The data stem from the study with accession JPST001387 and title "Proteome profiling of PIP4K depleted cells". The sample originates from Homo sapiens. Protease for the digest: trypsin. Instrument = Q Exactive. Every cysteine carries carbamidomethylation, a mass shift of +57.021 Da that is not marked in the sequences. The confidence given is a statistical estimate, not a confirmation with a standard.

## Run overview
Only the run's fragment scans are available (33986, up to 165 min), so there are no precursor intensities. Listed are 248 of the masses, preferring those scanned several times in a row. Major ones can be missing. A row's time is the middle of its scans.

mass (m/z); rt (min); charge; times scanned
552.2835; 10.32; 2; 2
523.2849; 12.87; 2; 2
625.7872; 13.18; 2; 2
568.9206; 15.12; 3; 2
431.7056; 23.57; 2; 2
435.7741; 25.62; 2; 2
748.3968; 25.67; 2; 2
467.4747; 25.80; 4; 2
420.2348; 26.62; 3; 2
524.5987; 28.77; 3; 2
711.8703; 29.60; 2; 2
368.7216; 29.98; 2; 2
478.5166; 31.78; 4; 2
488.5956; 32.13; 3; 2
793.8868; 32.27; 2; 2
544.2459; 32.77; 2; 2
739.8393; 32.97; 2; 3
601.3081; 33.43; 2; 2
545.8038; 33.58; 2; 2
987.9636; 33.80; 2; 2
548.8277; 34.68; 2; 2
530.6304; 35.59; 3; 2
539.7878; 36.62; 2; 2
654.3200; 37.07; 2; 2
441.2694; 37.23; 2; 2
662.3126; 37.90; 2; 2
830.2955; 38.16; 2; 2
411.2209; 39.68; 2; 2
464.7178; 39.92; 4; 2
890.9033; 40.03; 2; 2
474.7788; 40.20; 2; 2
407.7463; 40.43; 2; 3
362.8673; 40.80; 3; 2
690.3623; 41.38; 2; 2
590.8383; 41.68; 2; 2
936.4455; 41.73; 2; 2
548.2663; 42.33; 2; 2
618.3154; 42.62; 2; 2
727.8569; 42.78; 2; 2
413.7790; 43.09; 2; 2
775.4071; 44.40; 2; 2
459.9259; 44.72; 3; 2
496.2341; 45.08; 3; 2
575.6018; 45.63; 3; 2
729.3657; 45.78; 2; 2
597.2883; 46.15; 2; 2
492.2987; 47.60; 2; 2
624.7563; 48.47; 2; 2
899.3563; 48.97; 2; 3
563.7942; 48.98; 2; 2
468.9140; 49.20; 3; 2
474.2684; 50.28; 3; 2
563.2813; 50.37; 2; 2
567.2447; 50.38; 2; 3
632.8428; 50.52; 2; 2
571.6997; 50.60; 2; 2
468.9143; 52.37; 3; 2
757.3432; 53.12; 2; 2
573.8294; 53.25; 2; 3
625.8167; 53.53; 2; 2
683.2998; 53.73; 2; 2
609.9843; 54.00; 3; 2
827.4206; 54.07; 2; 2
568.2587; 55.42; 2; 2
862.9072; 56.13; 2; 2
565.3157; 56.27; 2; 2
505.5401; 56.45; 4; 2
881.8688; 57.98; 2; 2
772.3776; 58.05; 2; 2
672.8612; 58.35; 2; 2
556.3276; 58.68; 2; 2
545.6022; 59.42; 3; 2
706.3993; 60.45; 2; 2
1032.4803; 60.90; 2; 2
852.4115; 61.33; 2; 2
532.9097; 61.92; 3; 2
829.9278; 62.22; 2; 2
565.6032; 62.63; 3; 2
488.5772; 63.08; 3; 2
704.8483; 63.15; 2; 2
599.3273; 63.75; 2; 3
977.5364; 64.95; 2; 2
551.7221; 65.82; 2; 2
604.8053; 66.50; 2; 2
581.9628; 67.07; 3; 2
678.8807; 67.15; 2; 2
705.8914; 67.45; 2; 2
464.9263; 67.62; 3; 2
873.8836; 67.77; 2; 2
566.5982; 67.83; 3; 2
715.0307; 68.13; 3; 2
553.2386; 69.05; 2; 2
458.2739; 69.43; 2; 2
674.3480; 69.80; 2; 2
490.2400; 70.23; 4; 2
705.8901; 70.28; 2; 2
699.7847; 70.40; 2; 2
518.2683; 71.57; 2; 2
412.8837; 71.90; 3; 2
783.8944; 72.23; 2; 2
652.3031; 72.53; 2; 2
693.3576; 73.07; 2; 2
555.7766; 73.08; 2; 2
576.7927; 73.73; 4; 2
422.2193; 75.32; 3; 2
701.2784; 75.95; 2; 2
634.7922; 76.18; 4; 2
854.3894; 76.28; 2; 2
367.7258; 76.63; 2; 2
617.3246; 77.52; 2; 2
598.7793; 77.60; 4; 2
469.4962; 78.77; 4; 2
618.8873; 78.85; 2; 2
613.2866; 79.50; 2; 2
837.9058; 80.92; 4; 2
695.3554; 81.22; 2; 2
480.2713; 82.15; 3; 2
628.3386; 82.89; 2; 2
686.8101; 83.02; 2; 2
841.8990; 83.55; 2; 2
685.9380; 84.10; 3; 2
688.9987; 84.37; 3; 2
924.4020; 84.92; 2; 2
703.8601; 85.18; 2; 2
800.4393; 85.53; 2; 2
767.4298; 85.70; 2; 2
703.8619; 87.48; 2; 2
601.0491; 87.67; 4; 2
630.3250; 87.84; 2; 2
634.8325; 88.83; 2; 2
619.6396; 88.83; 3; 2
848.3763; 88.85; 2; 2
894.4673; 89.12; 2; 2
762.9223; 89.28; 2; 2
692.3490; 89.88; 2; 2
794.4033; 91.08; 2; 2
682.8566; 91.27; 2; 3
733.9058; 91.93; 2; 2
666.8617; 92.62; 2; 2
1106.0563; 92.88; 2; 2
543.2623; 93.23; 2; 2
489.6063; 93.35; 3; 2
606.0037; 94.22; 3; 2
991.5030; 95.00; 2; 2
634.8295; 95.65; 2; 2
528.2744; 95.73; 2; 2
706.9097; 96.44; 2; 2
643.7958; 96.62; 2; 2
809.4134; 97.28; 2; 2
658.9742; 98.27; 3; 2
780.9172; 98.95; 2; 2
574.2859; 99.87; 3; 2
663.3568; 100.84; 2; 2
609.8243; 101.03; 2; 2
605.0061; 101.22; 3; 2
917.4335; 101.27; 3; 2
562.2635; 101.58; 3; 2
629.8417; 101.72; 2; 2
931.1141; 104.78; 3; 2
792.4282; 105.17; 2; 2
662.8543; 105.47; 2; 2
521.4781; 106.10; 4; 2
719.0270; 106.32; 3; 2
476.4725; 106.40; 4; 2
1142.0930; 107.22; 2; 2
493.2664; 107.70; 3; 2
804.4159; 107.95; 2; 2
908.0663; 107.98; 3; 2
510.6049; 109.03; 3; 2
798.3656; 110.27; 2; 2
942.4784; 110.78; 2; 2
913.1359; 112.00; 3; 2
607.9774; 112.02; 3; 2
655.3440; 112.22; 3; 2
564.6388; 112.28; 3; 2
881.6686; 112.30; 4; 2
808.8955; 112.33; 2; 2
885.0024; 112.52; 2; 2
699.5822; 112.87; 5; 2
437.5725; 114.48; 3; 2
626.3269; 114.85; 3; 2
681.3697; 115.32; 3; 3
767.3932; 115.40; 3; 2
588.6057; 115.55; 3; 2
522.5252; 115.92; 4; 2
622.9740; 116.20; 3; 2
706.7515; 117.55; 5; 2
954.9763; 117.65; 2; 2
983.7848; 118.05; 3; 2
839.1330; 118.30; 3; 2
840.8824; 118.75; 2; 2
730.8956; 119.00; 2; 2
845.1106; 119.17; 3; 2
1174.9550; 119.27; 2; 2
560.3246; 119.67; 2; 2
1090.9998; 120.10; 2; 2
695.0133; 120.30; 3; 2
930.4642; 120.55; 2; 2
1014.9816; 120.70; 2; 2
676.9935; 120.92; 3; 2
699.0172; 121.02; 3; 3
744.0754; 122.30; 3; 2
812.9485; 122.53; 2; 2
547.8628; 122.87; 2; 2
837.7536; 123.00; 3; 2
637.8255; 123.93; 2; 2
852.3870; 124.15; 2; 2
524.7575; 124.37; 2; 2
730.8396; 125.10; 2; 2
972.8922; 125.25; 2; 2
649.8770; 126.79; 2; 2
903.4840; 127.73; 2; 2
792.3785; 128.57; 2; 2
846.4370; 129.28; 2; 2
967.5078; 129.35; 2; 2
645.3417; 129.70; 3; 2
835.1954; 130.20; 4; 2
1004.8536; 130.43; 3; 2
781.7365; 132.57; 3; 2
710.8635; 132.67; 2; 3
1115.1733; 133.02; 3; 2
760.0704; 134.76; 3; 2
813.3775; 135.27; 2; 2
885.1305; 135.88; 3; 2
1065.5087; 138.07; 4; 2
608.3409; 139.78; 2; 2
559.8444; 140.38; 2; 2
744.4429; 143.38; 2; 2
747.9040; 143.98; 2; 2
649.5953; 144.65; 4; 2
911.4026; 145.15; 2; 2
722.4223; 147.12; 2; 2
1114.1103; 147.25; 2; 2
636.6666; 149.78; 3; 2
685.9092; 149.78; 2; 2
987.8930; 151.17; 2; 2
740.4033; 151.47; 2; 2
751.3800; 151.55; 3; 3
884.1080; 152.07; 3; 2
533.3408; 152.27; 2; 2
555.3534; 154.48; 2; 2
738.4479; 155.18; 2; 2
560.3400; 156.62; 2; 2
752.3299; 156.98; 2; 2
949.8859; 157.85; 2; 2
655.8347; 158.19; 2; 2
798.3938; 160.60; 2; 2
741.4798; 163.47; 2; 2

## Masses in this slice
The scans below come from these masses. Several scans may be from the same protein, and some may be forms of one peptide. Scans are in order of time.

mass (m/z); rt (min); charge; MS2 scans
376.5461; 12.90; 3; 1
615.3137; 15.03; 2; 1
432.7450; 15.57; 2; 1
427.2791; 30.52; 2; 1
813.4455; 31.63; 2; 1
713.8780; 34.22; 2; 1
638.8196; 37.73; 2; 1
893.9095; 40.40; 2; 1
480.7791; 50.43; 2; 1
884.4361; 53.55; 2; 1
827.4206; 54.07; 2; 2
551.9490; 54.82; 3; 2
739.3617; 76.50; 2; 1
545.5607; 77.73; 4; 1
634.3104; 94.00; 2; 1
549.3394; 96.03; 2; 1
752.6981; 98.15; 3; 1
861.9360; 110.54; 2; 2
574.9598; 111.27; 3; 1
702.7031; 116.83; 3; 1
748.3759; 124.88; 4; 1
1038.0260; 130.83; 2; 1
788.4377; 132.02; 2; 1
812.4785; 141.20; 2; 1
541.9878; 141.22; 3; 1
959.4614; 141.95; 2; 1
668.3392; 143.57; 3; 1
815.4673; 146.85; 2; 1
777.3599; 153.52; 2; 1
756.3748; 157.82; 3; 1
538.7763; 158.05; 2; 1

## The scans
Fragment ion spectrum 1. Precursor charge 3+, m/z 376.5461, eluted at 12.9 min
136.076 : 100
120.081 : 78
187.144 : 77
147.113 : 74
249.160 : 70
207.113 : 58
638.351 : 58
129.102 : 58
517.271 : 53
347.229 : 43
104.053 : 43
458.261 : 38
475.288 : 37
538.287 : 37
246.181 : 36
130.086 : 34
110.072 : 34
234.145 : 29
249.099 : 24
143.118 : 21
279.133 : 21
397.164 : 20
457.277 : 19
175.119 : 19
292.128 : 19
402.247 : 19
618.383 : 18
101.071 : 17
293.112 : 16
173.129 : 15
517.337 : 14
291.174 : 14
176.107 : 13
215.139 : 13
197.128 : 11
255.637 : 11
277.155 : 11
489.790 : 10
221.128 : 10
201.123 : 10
Matched peaks: 147.11 y1+ +K | 246.18 y2+ +V | 347.23 y3+ +T | 517.34 y5+ +GL | 618.38 y6+ +T | 397.16 b3+ +MQH | 129.10 y1-H2O+ | 130.09 y1-NH3+ | 489.79 y9-H2O++ | 101.07 Q immonium | 104.05 M immonium | 110.07 H immonium
Putative peptide: MQHITGLTVK - high

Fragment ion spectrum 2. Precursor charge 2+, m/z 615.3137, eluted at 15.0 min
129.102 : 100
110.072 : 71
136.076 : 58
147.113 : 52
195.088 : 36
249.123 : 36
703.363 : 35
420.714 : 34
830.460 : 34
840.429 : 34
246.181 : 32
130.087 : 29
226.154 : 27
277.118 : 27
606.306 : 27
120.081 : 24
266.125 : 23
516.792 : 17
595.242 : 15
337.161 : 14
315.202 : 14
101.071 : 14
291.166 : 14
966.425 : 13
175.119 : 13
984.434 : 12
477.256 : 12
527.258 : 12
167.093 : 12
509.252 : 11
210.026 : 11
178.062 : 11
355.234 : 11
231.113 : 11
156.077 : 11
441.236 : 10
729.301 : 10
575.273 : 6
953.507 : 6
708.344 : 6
Matched peaks: 147.11 y1+ +K | 246.18 y2+ +V | 703.36 y6+ | 840.43 y7+ +H | 420.71 y7++ | 953.51 y8+ +L | 477.26 y8++ | 277.12 b2+ +EF | 527.26 b4+ +LH | 984.43 b8+ | 129.10 y1-H2O+ | 130.09 y1-NH3+ | 509.25 b4-H2O+ | 708.34 b6-H2O+ | 966.43 b8-H2O+ | 249.12 a2+ | 606.31 parent-H2O++ | 337.16 int(HAQ) | 101.07 Q immonium | 110.07 H immonium | 120.08 F immonium
Putative peptide: EFLHAQEEVK - high

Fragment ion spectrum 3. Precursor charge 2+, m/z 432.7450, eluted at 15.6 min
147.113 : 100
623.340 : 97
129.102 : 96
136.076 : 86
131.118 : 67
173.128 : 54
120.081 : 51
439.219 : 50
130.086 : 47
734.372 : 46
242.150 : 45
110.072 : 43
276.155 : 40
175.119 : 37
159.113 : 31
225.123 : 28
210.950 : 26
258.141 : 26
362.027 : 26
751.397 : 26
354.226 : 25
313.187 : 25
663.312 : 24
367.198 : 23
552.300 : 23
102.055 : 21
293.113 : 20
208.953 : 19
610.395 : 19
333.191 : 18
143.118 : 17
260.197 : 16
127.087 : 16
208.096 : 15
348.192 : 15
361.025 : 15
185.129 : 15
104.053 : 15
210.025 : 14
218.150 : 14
Matched peaks: 147.11 y1+ +K | 276.16 y2+ +E | 439.22 y3+ +Y | 552.30 y4+ +L | 623.34 y5+ +A | 751.40 y6+ +Q | 242.15 b2+ +LQ | 313.19 b3+ +A | 129.10 y1-H2O+ | 130.09 y1-NH3+ | 258.14 y2-H2O+ | 734.37 y6-NH3+ | 367.20 y6-H2O++ | 225.12 b2-NH3+ | 185.13 int(AL) | 293.11 int(YE) | 348.19 int(ALY) | 102.06 E immonium | 136.08 Y immonium
Putative peptide: LQALYEK - high

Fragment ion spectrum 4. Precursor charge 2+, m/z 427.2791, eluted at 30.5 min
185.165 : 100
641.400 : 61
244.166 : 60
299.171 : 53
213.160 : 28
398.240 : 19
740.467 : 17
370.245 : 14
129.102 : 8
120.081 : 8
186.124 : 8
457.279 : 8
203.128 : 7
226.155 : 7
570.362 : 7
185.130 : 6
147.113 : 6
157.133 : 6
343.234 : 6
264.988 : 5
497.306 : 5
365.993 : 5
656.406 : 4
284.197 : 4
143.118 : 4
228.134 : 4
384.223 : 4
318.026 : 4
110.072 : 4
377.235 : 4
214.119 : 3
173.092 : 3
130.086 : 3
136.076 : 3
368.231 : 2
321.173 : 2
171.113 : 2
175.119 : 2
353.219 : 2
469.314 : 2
Matched peaks: 147.11 y1+ +K | 244.17 y2+ +P | 570.36 y5+ +KPT | 641.40 y6+ +A | 213.16 b2+ +VL | 284.20 b3+ +A | 129.10 y1-H2O+ | 130.09 y1-NH3+ | 226.16 y2-H2O+ | 185.17 a2+ | 157.13 int(LA-CO) | 185.13 int(LA) | 398.24 int(AKPT)
Putative peptide: VLAKPTPK - fairly high

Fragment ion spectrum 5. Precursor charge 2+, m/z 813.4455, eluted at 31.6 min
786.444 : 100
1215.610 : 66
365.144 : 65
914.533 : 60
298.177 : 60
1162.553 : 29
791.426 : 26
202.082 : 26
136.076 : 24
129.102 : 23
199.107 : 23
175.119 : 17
Matched peaks: 175.12 y1+ +R | 786.44 y7+ | 914.53 y8+ +K | 1215.61 y11+ +DAD | 199.11 b2+ +TP | 298.18 b3+ +V
Putative peptide: TPVIDADKPVSSQLR - fairly high

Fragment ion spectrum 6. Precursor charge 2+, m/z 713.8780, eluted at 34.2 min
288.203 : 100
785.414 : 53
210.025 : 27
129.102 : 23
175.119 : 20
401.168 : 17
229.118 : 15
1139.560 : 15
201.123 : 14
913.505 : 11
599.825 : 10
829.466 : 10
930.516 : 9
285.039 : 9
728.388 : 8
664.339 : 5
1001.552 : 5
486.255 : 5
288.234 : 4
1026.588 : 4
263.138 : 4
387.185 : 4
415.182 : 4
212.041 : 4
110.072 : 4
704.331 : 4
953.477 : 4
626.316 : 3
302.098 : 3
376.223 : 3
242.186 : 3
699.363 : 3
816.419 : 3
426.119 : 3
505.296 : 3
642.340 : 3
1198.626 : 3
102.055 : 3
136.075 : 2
Matched peaks: 175.12 y1+ +R | 288.20 y2+ +I | 728.39 y6+ | 785.41 y7+ +G | 913.51 y8+ +K | 1026.59 y9+ +L | 1198.63 y11+ +GD | 599.83 y11++ | 664.34 y12++ +E | 229.12 b2+ +VE | 401.17 b4+ +GD | 642.34 b6+ +LK | 699.36 b7+ +G | 1139.56 b11+ | 505.30 y9-NH3++ | 201.12 a2+ | 242.19 int(LK) | 302.10 int(EGD) | 415.18 int(EGDL) | 102.06 E immonium
Putative peptide: VEGDLKGPEVDIR - high

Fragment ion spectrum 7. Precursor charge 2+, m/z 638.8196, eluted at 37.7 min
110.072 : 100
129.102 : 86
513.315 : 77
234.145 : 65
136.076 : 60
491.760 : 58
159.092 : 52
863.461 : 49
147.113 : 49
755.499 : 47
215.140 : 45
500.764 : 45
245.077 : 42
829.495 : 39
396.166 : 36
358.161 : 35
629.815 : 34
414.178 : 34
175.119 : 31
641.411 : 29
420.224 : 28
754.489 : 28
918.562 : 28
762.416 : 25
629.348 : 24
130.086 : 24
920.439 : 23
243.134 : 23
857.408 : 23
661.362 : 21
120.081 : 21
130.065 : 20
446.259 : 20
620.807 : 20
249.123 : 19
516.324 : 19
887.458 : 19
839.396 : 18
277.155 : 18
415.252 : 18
Matched peaks: 147.11 y1+ +K | 234.15 y2+ +S | 420.22 y3+ +W | 661.36 y6+ +GLA | 762.42 y7+ +T | 863.46 y8+ +T | 500.76 y9++ +H | 414.18 b3+ +EFH | 857.41 b8+ | 129.10 y1-H2O+ | 130.09 y1-NH3+ | 491.76 y9-H2O++ | 396.17 b3-H2O+ | 249.12 a2+ | 629.82 parent-H2O++ | 110.07 H immonium | 120.08 F immonium | 159.09 W immonium
Putative peptide: EFHTTGLAWSK - high
Likely interfering peptide: EDLYLKPIQR, 2+, precursor 637.86. Ions: 175.12 y1+ | 245.08 b2+ | 358.16 b3+ | 513.32 y4+ | 641.41 y5+ | 754.49 y6+

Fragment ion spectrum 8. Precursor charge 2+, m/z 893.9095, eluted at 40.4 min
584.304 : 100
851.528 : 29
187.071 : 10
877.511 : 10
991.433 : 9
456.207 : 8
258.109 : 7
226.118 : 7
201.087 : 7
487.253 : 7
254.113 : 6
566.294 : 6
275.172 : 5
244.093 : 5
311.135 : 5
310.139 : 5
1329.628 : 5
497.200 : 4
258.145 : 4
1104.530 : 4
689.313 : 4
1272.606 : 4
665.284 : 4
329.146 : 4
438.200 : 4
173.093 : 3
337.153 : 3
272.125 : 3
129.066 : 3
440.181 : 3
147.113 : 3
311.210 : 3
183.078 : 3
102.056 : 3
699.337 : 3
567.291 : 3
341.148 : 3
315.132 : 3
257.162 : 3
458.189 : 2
Matched peaks: 147.11 y1+ +K | 275.17 y2+ +Q | 487.25 y4+ +PD | 584.30 y5+ +P | 699.34 y6+ +D | 991.43 y8+ +YE | 1104.53 y9+ +L | 1272.61 y11+ +PA | 1329.63 y12+ +G | 201.09 b2+ +EA | 272.13 b3+ +A | 329.15 b4+ +G | 458.19 b5+ +E | 257.16 y2-H2O+ | 258.15 y2-NH3+ | 566.29 y5-H2O+ | 183.08 b2-H2O+ | 254.11 b3-H2O+ | 311.14 b4-H2O+ | 440.18 b5-H2O+ | 497.20 b6-H2O+ | 665.28 b8-H2O+ | 102.06 a1+ | 173.09 a2+ | 129.07 int(AG) | 187.07 int(GE) | 226.12 int(GPA) | 244.09 int(DQ) | 258.11 int(AGE) | 310.14 int(DPP) | 315.13 int(AGEG) | 341.15 int(PDQ) | 438.20 int(PPDQ) | 689.31 int(PALYED)
Putative peptide: EAAGEGPALYEDPPDQK - high

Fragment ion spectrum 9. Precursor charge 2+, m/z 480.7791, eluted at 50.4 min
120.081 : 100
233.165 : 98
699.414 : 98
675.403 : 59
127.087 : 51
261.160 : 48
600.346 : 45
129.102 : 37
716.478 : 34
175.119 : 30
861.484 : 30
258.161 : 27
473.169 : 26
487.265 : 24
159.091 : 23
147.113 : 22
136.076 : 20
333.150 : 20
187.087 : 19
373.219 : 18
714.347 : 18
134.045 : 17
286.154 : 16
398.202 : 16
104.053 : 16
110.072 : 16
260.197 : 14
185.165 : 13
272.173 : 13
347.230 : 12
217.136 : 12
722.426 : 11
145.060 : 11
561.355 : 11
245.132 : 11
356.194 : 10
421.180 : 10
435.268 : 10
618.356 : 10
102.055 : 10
Matched peaks: 147.11 y1+ +K | 260.20 y2+ +I | 347.23 y3+ +S | 561.36 y5+ +TL | 675.40 y6+ +N | 861.48 y7+ +W | 286.15 b2+ +VW | 129.10 y1-H2O+ | 258.16 a2+ | 159.09 W immonium
Putative peptide: VWNTLSIK - high

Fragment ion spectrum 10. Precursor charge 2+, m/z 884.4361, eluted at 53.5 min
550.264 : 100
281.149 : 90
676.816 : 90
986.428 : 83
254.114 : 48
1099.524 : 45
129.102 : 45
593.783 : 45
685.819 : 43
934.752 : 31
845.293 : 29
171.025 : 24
Matched peaks: 281.15 y2+ +VY | 986.43 b9+ | 1099.52 b10+ +I | 550.26 b10++ | 593.78 b11++ +S | 685.82 b13-H2O++
Putative peptide: KVSPESNEDISTTVVY - fairly high

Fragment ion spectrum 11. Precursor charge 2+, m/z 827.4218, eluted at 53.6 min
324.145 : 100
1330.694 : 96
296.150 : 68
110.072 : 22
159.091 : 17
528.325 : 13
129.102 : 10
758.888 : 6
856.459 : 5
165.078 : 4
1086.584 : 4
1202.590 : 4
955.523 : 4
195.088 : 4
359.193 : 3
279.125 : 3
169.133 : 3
Matched peaks: 528.33 y5+ | 856.46 y8+ +VND | 955.52 y9+ +V | 1086.58 y10+ +M | 1330.69 y12+ +PF | 758.89 y13++ +W | 324.15 b2+ +HW | 129.10 y1-H2O+ | 296.15 a2+ | 110.07 H immonium | 159.09 W immonium
Putative peptide: HWPFMVVNDAGRPK - fairly high

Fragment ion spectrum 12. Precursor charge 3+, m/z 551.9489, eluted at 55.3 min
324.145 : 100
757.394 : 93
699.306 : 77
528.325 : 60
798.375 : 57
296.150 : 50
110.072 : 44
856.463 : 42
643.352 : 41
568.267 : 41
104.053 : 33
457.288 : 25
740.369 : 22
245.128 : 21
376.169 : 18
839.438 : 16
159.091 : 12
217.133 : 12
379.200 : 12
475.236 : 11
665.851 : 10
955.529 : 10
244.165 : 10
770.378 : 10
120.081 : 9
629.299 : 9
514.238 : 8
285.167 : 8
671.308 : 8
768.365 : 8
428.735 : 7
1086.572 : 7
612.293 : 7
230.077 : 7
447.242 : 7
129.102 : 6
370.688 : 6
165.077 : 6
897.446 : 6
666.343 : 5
Same neutral mass as scan 11, in a different charge state, but 2 min later. Recurring here: scan 11's b2+, y5+, y8+, y9+ and y10+.
Matched peaks: 244.17 y2+ +PK | 457.29 y4+ +GR | 528.33 y5+ +A | 643.35 y6+ +D | 757.39 y7+ +N | 379.20 y7++ | 856.46 y8+ +V | 428.74 y8++ | 955.53 y9+ +V | 1086.57 y10+ +M | 665.85 y12++ +PF | 324.15 b2+ +HW | 568.27 b4+ +PF | 699.31 b5+ +M | 798.38 b6+ +V | 897.45 b7+ +V | 129.10 y1-H2O+ | 740.37 y7-NH3+ | 370.69 y7-NH3++ | 839.44 y8-NH3+ | 296.15 a2+ | 671.31 a5+ | 770.38 a6+ | 217.13 int(PF-CO) | 230.08 int(ND) | 245.13 int(PF) | 285.17 int(AGR) | 376.17 int(PFM) | 475.24 int(PFMV) | 104.05 M immonium | 110.07 H immonium | 120.08 F immonium | 159.09 W immonium
Putative peptide: HWPFMVVNDAGRPK - high

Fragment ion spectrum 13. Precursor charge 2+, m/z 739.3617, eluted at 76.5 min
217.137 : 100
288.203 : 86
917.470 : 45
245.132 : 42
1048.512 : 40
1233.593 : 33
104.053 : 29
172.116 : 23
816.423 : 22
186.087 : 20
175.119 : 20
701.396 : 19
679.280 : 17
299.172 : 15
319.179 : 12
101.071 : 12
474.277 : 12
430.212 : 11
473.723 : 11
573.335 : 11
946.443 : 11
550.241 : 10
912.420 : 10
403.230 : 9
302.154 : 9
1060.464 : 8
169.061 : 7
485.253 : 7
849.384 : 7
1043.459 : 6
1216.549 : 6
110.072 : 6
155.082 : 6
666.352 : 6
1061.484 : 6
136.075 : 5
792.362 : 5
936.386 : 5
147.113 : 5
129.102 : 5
Matched peaks: 175.12 y1+ +R | 288.20 y2+ +L | 403.23 y3+ +D | 573.34 y5+ +VA | 701.40 y6+ +Q | 816.42 y7+ +D | 917.47 y8+ +T | 1048.51 y9+ +M | 1233.59 y11+ +GQ | 245.13 b2+ +ML | 302.15 b3+ +G | 430.21 b4+ +Q | 217.14 a2+ | 186.09 int(GQ) | 299.17 int(LGQ) | 101.07 Q immonium | 104.05 M immonium
Putative peptide: MLGQMTDQVADLR - high
Likely interfering peptide: TAIHTAAMDMLGGPGIESQCR, 3+, precursor 739.35. Ions: 550.24 y4+ | 679.28 y5+ | 849.38 y7+ | 912.42 b9+ | 946.44 y8+

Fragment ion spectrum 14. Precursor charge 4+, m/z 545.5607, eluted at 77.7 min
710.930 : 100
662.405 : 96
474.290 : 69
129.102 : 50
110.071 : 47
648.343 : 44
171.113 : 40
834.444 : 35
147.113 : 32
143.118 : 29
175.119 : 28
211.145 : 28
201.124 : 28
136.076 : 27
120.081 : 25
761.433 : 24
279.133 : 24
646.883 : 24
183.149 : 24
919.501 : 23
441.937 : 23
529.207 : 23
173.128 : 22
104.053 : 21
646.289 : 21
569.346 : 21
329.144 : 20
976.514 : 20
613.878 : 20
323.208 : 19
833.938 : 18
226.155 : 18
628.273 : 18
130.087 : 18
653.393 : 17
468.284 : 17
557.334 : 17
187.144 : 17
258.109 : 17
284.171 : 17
Matched peaks: 147.11 y1+ +K | 284.17 y2+ +H | 557.33 y9++ | 613.88 y10++ +L | 662.41 y11++ +P | 441.94 y11+++ | 710.93 y12++ +P | 474.29 y12+++ | 258.11 b2+ +QE | 329.14 b3+ +A | 646.29 b6+ +VSM | 129.10 y1-H2O+ | 130.09 y1-NH3+ | 628.27 b6-H2O+ | 143.12 int(AV-CO) | 171.11 int(AV) | 183.15 int(IP-CO) | 211.15 int(IP) | 104.05 M immonium | 110.07 H immonium
Putative peptide: QEAVSMIPPLLLNVRPHHK - high

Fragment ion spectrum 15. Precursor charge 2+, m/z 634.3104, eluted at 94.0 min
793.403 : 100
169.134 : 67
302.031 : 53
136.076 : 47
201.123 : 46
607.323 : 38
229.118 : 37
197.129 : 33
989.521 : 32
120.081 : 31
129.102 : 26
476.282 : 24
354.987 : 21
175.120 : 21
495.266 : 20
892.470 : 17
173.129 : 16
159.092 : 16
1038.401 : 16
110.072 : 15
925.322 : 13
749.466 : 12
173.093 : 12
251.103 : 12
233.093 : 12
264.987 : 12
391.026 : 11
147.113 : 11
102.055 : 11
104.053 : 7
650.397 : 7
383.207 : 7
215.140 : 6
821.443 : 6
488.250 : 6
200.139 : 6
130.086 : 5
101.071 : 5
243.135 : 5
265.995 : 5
Matched peaks: 175.12 y1+ +R | 476.28 y4+ +TVT | 607.32 y5+ +M | 793.40 y6+ +W | 892.47 y7+ +V | 989.52 y8+ +P | 495.27 y8++ | 251.10 a2+ | 383.21 int(PVW) | 104.05 M immonium | 136.08 Y immonium | 159.09 W immonium
Putative peptide: YDPVWMTVTR - high

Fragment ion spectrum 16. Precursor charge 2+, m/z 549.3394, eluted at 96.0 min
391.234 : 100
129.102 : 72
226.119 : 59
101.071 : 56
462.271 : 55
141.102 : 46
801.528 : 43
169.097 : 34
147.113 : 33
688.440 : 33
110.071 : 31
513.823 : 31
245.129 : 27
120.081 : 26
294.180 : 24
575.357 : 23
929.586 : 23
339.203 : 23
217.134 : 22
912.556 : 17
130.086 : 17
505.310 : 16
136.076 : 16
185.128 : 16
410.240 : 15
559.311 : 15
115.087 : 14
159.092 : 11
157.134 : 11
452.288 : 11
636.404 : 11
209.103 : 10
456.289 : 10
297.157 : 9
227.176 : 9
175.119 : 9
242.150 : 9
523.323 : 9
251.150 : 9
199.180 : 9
Matched peaks: 147.11 y1+ +K | 294.18 y2+ +F | 391.23 y3+ +P | 462.27 y4+ +A | 575.36 y5+ +I | 688.44 y6+ +L | 801.53 y7+ +L | 929.59 y8+ +Q | 513.82 y9++ +P | 169.10 b2+ +AP | 297.16 b3+ +Q | 410.24 b4+ +L | 523.32 b5+ +L | 636.40 b6+ +I | 129.10 y1-H2O+ | 130.09 y1-NH3+ | 912.56 y8-NH3+ | 505.31 b5-H2O+ | 141.10 a2+ | 157.13 int(IA-CO) | 185.13 int(IA) | 199.18 int(LL-CO) | 217.13 int(PF-CO) | 226.12 int(PQ) | 227.18 int(LL) | 242.15 int(QL) | 245.13 int(PF) | 339.20 int(PQL) | 452.29 int(PQLL) | 101.07 Q immonium | 120.08 F immonium
Putative peptide: APQLLIAPFK - high

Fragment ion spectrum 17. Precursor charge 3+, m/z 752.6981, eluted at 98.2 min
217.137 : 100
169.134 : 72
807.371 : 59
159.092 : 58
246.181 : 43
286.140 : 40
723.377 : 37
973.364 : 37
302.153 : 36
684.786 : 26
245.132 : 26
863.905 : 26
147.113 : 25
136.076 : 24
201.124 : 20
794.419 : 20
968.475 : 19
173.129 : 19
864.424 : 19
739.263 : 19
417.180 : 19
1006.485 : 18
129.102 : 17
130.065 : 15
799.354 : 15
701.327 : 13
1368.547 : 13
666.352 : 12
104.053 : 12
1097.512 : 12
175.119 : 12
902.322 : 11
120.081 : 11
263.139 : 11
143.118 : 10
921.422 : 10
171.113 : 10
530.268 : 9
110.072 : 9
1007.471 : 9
Matched peaks: 147.11 y1+ +K | 246.18 y2+ +V | 799.35 y7+ | 701.33 y13++ | 807.37 y15++ +PD | 863.91 y16++ +L | 921.42 y17++ +D | 1006.49 y19++ +GL | 245.13 b2+ +IM | 302.15 b3+ +G | 530.27 b5+ +LD | 129.10 y1-H2O+ | 217.14 a2+ | 143.12 int(GL-CO) | 171.11 int(GL) | 286.14 int(GLD) | 417.18 int(MGLD) | 104.05 M immonium | 110.07 H immonium | 136.08 Y immonium
Putative peptide: IMGLDLPDGGHLTHGYMSDVK - fairly high

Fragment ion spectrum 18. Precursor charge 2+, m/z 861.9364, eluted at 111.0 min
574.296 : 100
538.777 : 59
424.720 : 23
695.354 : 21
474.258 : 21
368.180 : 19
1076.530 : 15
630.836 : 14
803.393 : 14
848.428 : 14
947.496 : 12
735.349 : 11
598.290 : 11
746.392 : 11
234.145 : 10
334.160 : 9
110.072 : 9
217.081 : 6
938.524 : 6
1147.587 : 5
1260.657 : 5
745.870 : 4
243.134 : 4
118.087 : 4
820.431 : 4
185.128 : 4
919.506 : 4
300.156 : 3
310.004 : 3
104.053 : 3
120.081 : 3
Matched peaks: 118.09 y1+ +V | 334.16 y3+ +TD | 598.29 b6+ | 735.35 b7+ +H | 848.43 b8+ +I | 424.72 b8++ | 947.50 b9+ +V | 474.26 b9++ | 1076.53 b10+ +E | 538.78 b10++ | 1147.59 b11+ +A | 574.30 b11++ | 1260.66 b12+ +L | 630.84 b12++ | 695.35 b13++ +E | 745.87 b14++ +T | 803.39 b15++ +D | 919.51 a9+ | 185.13 int(AL) | 217.08 int(TD) | 243.13 int(LE) | 300.16 int(VEA) | 110.07 H immonium
Putative peptide: DRPSAAHIVEALETDV - high

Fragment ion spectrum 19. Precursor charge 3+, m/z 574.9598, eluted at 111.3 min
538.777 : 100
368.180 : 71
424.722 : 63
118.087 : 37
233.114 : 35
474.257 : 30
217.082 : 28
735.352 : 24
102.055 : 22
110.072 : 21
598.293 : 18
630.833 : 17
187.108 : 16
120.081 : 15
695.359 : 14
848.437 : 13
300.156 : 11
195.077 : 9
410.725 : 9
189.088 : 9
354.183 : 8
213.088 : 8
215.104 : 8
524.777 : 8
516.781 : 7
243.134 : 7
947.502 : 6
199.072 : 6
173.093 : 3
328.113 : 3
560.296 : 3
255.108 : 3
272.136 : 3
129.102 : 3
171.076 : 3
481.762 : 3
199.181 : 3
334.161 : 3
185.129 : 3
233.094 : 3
Same neutral mass as scan 18, in a different charge state and at about the same time. The peaks in common include that scan's b8++, b9+, b9++, b10++, b12++, b13++, y1+ and y3+.
Matched peaks: 118.09 y1+ +V | 233.11 y2+ +D | 334.16 y3+ +T | 272.14 b2+ +DR | 598.29 b6+ | 735.35 b7+ +H | 368.18 b7++ | 848.44 b8+ +I | 424.72 b8++ | 947.50 b9+ +V | 474.26 b9++ | 538.78 b10++ +E | 630.83 b12++ +AL | 695.36 b13++ +E | 215.10 y2-H2O+ | 255.11 b2-NH3+ | 185.13 int(AL) | 189.09 int(TD-CO) | 199.07 int(TD-H2O) | 217.08 int(TD) | 243.13 int(LE) | 300.16 int(VEA) | 102.06 E immonium | 110.07 H immonium
Putative peptide: DRPSAAHIVEALETDV - high

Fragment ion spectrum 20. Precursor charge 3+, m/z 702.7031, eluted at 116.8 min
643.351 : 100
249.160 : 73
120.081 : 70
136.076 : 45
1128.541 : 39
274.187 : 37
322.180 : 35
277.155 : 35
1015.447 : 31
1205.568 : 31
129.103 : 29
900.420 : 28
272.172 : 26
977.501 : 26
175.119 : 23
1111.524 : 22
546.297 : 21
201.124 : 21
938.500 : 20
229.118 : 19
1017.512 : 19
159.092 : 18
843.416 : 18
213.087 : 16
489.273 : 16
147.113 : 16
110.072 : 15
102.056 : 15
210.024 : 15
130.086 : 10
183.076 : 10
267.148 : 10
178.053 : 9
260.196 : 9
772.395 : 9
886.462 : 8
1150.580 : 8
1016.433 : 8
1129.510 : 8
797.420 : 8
Matched peaks: 175.12 y1+ +R | 489.27 y5+ | 546.30 y6+ +G | 643.35 y7+ +P | 322.18 y7++ | 772.40 y8+ +E | 843.42 y9+ +A | 938.50 b9+ | 1150.58 b11+ +PD | 102.06 E immonium | 110.07 H immonium | 120.08 F immonium
Putative peptide: SSGFPVHLLPDIAEPGSVAGR - fairly high

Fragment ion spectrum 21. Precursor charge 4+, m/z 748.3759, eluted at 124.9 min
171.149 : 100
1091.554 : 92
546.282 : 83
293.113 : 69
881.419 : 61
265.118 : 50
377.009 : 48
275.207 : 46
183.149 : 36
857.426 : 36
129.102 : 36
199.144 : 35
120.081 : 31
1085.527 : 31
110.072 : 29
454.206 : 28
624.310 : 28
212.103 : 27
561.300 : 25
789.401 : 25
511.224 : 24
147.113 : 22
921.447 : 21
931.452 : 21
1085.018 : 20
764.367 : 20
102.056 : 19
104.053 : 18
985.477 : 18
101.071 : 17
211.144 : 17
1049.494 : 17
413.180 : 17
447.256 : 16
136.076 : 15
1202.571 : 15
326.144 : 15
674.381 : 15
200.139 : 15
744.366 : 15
Matched peaks: 147.11 y1+ +K | 275.21 y2+ +K | 447.26 y4+ +GD | 561.30 y5+ +N | 674.38 y6+ +L | 789.40 y7+ +D | 1049.49 y9+ +EM | 764.37 y13++ | 985.48 y17++ | 1085.02 y19++ +AQ | 931.45 y25+++ | 199.14 b2+ +VV | 129.10 y1-H2O+ | 171.15 a2+ | 326.14 int(PNN) | 454.21 int(PNNQ) | 511.22 int(PNNQG) | 624.31 int(PNNQGI) | 101.07 Q immonium | 102.06 E immonium | 104.05 M immonium | 110.07 H immonium | 1085.53 y19++ M+1
Putative peptide: VVPNNQGIAQEEALHLIDEMDLNGDKK - fairly high

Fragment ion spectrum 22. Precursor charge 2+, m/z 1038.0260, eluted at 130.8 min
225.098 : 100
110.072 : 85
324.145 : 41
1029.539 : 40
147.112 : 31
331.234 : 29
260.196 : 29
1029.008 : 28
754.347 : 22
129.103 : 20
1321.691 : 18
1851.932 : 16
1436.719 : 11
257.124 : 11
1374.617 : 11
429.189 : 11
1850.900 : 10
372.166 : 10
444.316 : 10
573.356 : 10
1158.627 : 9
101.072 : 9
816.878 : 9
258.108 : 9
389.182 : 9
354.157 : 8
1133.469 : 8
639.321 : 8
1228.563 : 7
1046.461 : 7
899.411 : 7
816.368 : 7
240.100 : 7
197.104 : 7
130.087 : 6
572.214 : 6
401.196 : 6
Matched peaks: 147.11 y1+ +K | 260.20 y2+ +L | 331.23 y3+ +A | 444.32 y4+ +L | 573.36 y5+ +E | 1158.63 y10+ | 1321.69 y11+ +Y | 1436.72 y12+ +D | 225.10 b2+ +HS | 372.17 b3+ +F | 429.19 b4+ +G | 639.32 b6+ +PL | 754.35 b7+ +D | 1046.46 b9+ +YE | 1133.47 b10+ +S | 1374.62 b12+ +LQ | 816.37 b14++ +QE | 129.10 y1-H2O+ | 130.09 y1-NH3+ | 354.16 b3-H2O+ | 899.41 b8-H2O+ | 1228.56 b11-H2O+ | 197.10 a2+ | 1029.01 parent-H2O++ | 257.12 int(QQ) | 258.11 int(QE) | 389.18 int(SFGP) | 101.07 Q immonium | 110.07 H immonium
Putative peptide: HSFGPLDYESLQQELALK - high

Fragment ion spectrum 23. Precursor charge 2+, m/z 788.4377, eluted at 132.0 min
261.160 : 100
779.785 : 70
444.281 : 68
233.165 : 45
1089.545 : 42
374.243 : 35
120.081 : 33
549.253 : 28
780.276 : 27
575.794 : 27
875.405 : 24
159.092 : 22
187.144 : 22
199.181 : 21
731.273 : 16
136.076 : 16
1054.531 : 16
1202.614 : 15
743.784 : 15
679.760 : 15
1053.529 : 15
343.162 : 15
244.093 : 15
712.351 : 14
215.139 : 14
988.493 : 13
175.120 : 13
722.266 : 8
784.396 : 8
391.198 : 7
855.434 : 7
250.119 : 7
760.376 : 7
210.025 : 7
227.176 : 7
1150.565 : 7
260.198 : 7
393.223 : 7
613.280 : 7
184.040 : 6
Matched peaks: 260.20 y2+ +LK | 444.28 y4+ +PS | 760.38 y7+ +NSD | 875.41 y8+ +D | 988.49 y9+ +L | 1089.55 y10+ +T | 1202.61 y11+ +I | 261.16 b2+ +IF | 374.24 b3+ +L | 233.17 a2+ | 187.14 int(IT-CO) | 199.18 int(LI-CO) | 215.14 int(IT) | 227.18 int(LI) | 343.16 int(LDN) | 120.08 F immonium
Putative peptide: IFLITLDNSDPSLK - high

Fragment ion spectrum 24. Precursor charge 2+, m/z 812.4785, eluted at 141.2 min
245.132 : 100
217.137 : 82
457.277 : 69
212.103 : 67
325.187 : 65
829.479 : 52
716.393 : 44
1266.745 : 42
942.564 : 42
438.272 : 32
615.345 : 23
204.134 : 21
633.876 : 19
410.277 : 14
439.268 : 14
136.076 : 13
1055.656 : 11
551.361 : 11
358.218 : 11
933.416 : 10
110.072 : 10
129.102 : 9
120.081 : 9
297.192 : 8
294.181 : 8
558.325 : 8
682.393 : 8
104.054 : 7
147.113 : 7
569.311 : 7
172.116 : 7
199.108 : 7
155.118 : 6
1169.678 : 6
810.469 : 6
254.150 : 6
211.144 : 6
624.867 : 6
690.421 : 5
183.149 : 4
Matched peaks: 147.11 y1+ +K | 204.13 y2+ +G | 457.28 y5+ +PGV | 558.33 y6+ +T | 615.35 y7+ +G | 716.39 y8+ +T | 829.48 y9+ +L | 942.56 y10+ +L | 1055.66 y11+ +I | 1169.68 y12+ +N | 1266.75 y13+ +P | 633.88 y13++ | 690.42 y14++ +L | 245.13 b2+ +ML | 358.22 b3+ +L | 569.31 b5+ +PN | 682.39 b6+ +I | 129.10 y1-H2O+ | 624.87 y13-H2O++ | 217.14 a2+ | 183.15 int(LP-CO) | 199.11 int(TP) | 211.14 int(LP) | 212.10 int(PN) | 254.15 int(PGV) | 325.19 int(LPN) | 438.27 int(LLPN) | 104.05 M immonium
Putative peptide: MLLPNILLTGTPGVGK - high

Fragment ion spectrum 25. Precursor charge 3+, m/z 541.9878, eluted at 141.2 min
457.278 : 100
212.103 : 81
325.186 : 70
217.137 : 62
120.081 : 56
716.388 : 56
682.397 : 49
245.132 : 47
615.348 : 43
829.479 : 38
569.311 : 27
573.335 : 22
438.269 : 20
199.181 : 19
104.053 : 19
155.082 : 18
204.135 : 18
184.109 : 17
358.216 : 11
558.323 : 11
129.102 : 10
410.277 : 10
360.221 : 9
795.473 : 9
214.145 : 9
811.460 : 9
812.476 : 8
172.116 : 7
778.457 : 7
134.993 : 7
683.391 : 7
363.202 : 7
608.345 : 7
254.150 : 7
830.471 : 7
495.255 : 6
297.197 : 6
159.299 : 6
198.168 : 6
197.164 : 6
Same neutral mass as scan 24, at another charge and at about the same time. The peaks in common include that scan's b5+, b6+, y2+, y5+, y6+, y7+, y8+ and y9+.
Matched peaks: 204.14 y2+ +GK | 360.22 y4+ +GV | 457.28 y5+ +P | 558.32 y6+ +T | 615.35 y7+ +G | 716.39 y8+ +T | 829.48 y9+ +L | 245.13 b2+ +ML | 358.22 b3+ +L | 569.31 b5+ +PN | 682.40 b6+ +I | 795.47 b7+ +L | 129.10 y1-H2O+ | 811.46 y9-H2O+ | 778.46 b7-NH3+ | 217.14 a2+ | 812.48 parent++ | 155.08 int(PG) | 184.11 int(PN-CO) | 212.10 int(PN) | 254.15 int(PGV) | 325.19 int(LPN) | 438.27 int(LLPN) | 104.05 M immonium
Putative peptide: MLLPNILLTGTPGVGK - high

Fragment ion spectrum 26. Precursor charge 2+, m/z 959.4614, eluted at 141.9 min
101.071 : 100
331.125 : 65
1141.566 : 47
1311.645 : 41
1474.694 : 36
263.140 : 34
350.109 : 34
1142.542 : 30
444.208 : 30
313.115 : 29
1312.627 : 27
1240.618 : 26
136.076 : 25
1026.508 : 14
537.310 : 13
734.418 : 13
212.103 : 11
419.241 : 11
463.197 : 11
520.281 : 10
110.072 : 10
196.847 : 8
Matched peaks: 263.14 y2+ +PF | 419.24 y3+ +R | 520.28 y4+ +T | 734.42 y6+ +TL | 1026.51 y8+ +YE | 1141.57 y9+ +D | 1240.62 y10+ +V | 1311.65 y11+ +A | 1474.69 y12+ +Y | 331.13 b3+ +DSQ | 444.21 b4+ +L | 313.12 b3-H2O+ | 101.07 Q immonium | 136.08 Y immonium
Putative peptide: DSQLYAVDYETLTRPF - high

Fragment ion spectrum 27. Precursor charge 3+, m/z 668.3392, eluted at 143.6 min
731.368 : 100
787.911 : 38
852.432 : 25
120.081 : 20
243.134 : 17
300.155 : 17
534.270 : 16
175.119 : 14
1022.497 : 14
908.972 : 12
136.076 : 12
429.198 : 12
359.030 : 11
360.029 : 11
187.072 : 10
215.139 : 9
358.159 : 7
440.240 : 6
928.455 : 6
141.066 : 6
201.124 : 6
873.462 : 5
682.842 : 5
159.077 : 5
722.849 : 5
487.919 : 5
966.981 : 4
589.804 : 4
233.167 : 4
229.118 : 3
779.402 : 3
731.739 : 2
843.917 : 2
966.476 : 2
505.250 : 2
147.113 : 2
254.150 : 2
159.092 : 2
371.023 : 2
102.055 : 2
Matched peaks: 175.12 y1+ +R | 534.27 y4+ +MVE | 1022.50 y8+ | 589.80 y9++ +R | 682.84 y10++ +W | 731.37 y11++ +P | 787.91 y12++ +L | 852.43 y13++ +E | 908.97 y14++ +L | 187.07 b2+ +AD | 300.16 b3+ +L | 429.20 b4+ +E | 722.85 y11-NH3++ | 779.40 y12-NH3++ | 843.92 y13-NH3++ | 159.08 a2+ | 201.12 int(DL-CO) | 215.14 int(LE-CO) | 229.12 int(DL) | 243.13 int(LE) | 358.16 int(DLE) | 440.24 int(PWR) | 102.06 E immonium | 136.08 Y immonium | 159.09 W immonium
Putative peptide: ADLELPWRPLYDMVER - high

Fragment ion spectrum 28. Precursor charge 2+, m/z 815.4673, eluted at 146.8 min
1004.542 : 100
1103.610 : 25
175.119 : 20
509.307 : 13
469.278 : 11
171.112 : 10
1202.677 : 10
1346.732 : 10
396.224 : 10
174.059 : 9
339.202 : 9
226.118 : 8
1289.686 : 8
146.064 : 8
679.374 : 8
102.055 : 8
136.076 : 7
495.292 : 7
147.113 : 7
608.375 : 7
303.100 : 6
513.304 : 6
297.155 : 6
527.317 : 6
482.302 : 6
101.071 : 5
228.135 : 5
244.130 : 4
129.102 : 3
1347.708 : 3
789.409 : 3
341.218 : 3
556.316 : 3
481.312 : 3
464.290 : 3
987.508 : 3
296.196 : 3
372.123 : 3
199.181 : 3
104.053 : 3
Matched peaks: 175.12 y1+ +R | 679.37 y5+ | 1004.54 y8+ +PVE | 1103.61 y9+ +V | 1202.68 y10+ +V | 1346.73 y12+ +GS | 171.11 b2+ +LG | 341.22 b4+ +LG | 527.32 b6+ +SV | 987.51 y8-NH3+ | 509.31 b6-H2O+ | 608.38 b7-H2O+ | 226.12 int(GSV-H2O) | 228.14 int(GLG) | 244.13 int(GSV) | 296.20 int(VVP) | 102.06 E immonium | 136.08 Y immonium
Putative peptide: LGLGSVVPVEYLLDR - high

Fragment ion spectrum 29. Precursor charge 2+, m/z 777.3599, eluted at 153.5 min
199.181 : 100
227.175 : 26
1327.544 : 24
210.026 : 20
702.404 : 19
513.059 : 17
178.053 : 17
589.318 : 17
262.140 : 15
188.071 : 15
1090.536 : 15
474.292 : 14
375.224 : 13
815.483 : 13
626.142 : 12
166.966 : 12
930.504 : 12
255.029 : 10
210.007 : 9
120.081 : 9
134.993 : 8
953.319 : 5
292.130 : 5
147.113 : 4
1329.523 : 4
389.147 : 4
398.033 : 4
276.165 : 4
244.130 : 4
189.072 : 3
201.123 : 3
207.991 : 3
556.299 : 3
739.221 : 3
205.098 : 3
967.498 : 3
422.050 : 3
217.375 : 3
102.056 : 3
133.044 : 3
Matched peaks: 1327.54 y12+ | 227.18 b2+ +II | 556.30 b5+ +SQN | 199.18 a2+ | 133.04 C(cam) immonium
Putative peptide: IISQNCCSAPAGLY - low

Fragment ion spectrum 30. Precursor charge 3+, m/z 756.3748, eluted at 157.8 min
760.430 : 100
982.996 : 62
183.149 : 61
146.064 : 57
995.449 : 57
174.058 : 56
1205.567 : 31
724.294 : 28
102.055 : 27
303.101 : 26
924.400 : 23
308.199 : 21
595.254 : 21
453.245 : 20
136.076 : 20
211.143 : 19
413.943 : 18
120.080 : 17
Matched peaks: 595.25 y5+ | 724.29 y6+ +E | 924.40 y8+ +TV | 995.45 y9+ +A | 1205.57 y11+ +PL | 983.00 y19++ | 174.06 b1+ +[Acetyl]-M | 303.10 b2+ +E | 146.06 a1+ | 183.15 int(PL-CO) | 211.14 int(PL) | 453.25 int(PVGAQ) | 102.06 E immonium
Putative peptide: [Acetyl]-MEPPLPVGAQPLATVEGMEMK - fairly high

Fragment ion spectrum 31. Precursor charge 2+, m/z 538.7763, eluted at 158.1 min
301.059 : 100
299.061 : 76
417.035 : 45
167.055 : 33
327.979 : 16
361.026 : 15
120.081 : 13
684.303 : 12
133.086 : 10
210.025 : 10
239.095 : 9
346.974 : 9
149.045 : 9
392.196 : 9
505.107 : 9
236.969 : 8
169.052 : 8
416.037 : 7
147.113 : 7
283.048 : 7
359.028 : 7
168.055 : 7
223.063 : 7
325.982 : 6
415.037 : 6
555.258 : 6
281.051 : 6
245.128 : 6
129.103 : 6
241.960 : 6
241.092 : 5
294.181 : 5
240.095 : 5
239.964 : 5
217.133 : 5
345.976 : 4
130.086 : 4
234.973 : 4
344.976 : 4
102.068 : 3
Matched peaks: 147.11 y1+ +K | 245.13 b2+ +ML | 684.30 b5+ +YEF | 129.10 y1-H2O+ | 130.09 y1-NH3+ | 217.13 a2+ | 120.08 F immonium
Putative peptide: MLYEFFVK - fairly high

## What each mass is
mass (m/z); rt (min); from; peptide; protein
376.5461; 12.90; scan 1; MQHITGLTVK; P4HA2
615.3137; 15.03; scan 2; EFLHAQEEVK; PSMC4
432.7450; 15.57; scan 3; LQALYEK; L2HGDH
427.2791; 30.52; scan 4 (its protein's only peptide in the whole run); VLAKPTPK; PRG4 (rests on one peptide)
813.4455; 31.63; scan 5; TPVIDADKPVSSQLR; DYNC1H1
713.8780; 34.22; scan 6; VEGDLKGPEVDIR; AHNAK
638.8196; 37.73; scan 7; EFHTTGLAWSK; CAP1
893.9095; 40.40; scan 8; EAAGEGPALYEDPPDQK; APEX1
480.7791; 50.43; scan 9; VWNTLSIK; GEMIN5
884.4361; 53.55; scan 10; KVSPESNEDISTTVVY; GLS
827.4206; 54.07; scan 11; HWPFMVVNDAGRPK; HSPA8
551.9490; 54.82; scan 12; HWPFMVVNDAGRPK; HSPA8
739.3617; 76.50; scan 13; MLGQMTDQVADLR; VCL
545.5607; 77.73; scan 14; QEAVSMIPPLLLNVRPHHK; NSUN2
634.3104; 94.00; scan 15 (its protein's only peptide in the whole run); YDPVWMTVTR; XPC (rests on one peptide)
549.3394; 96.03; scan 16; APQLLIAPFK; P4HA2
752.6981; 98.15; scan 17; IMGLDLPDGGHLTHGYMSDVK; SHMT2
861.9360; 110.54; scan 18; DRPSAAHIVEALETDV; PBK
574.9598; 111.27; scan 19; DRPSAAHIVEALETDV; PBK
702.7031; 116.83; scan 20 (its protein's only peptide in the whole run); SSGFPVHLLPDIAEPGSVAGR; SHPK (rests on one peptide)
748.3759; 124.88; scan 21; VVPNNQGIAQEEALHLIDEMDLNGDKK; RCN2
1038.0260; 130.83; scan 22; HSFGPLDYESLQQELALK; GLS
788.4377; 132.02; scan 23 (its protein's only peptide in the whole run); IFLITLDNSDPSLK; UBE4A (rests on one peptide)
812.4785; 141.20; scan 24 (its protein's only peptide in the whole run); MLLPNILLTGTPGVGK; AK6 (rests on one peptide)
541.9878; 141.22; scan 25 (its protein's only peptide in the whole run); MLLPNILLTGTPGVGK; AK6 (rests on one peptide)
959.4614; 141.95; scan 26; DSQLYAVDYETLTRPF; MRPS34
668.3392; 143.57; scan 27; ADLELPWRPLYDMVER; PSME4
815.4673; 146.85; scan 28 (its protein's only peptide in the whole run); LGLGSVVPVEYLLDR; KDM3B (rests on one peptide)
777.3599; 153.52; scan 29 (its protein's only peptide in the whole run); IISQNCCSAPAGLY (uncertain); ACOXL, if the peptide is right (rests on one peptide)
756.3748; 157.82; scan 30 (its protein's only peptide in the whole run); [Acetyl]-MEPPLPVGAQPLATVEGMEMK; OCRL (rests on one peptide)
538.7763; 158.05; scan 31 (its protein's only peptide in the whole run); MLYEFFVK; TRNAU1AP (rests on one peptide)

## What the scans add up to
- Scans 1 and 16: 2 peptides of Prolyl 4-hydroxylase subunit alpha-2 (P4HA2, O15460). These scans cover residues 319-328 and 402-411 of its 535 residues.
- Scans 10 and 22: 2 peptides of Isoform 3 of Glutaminase kidney isoform, mitochondrial (GLS, O94925-3). These scans cover residues 551-568 and 574-589 of its 598 residues.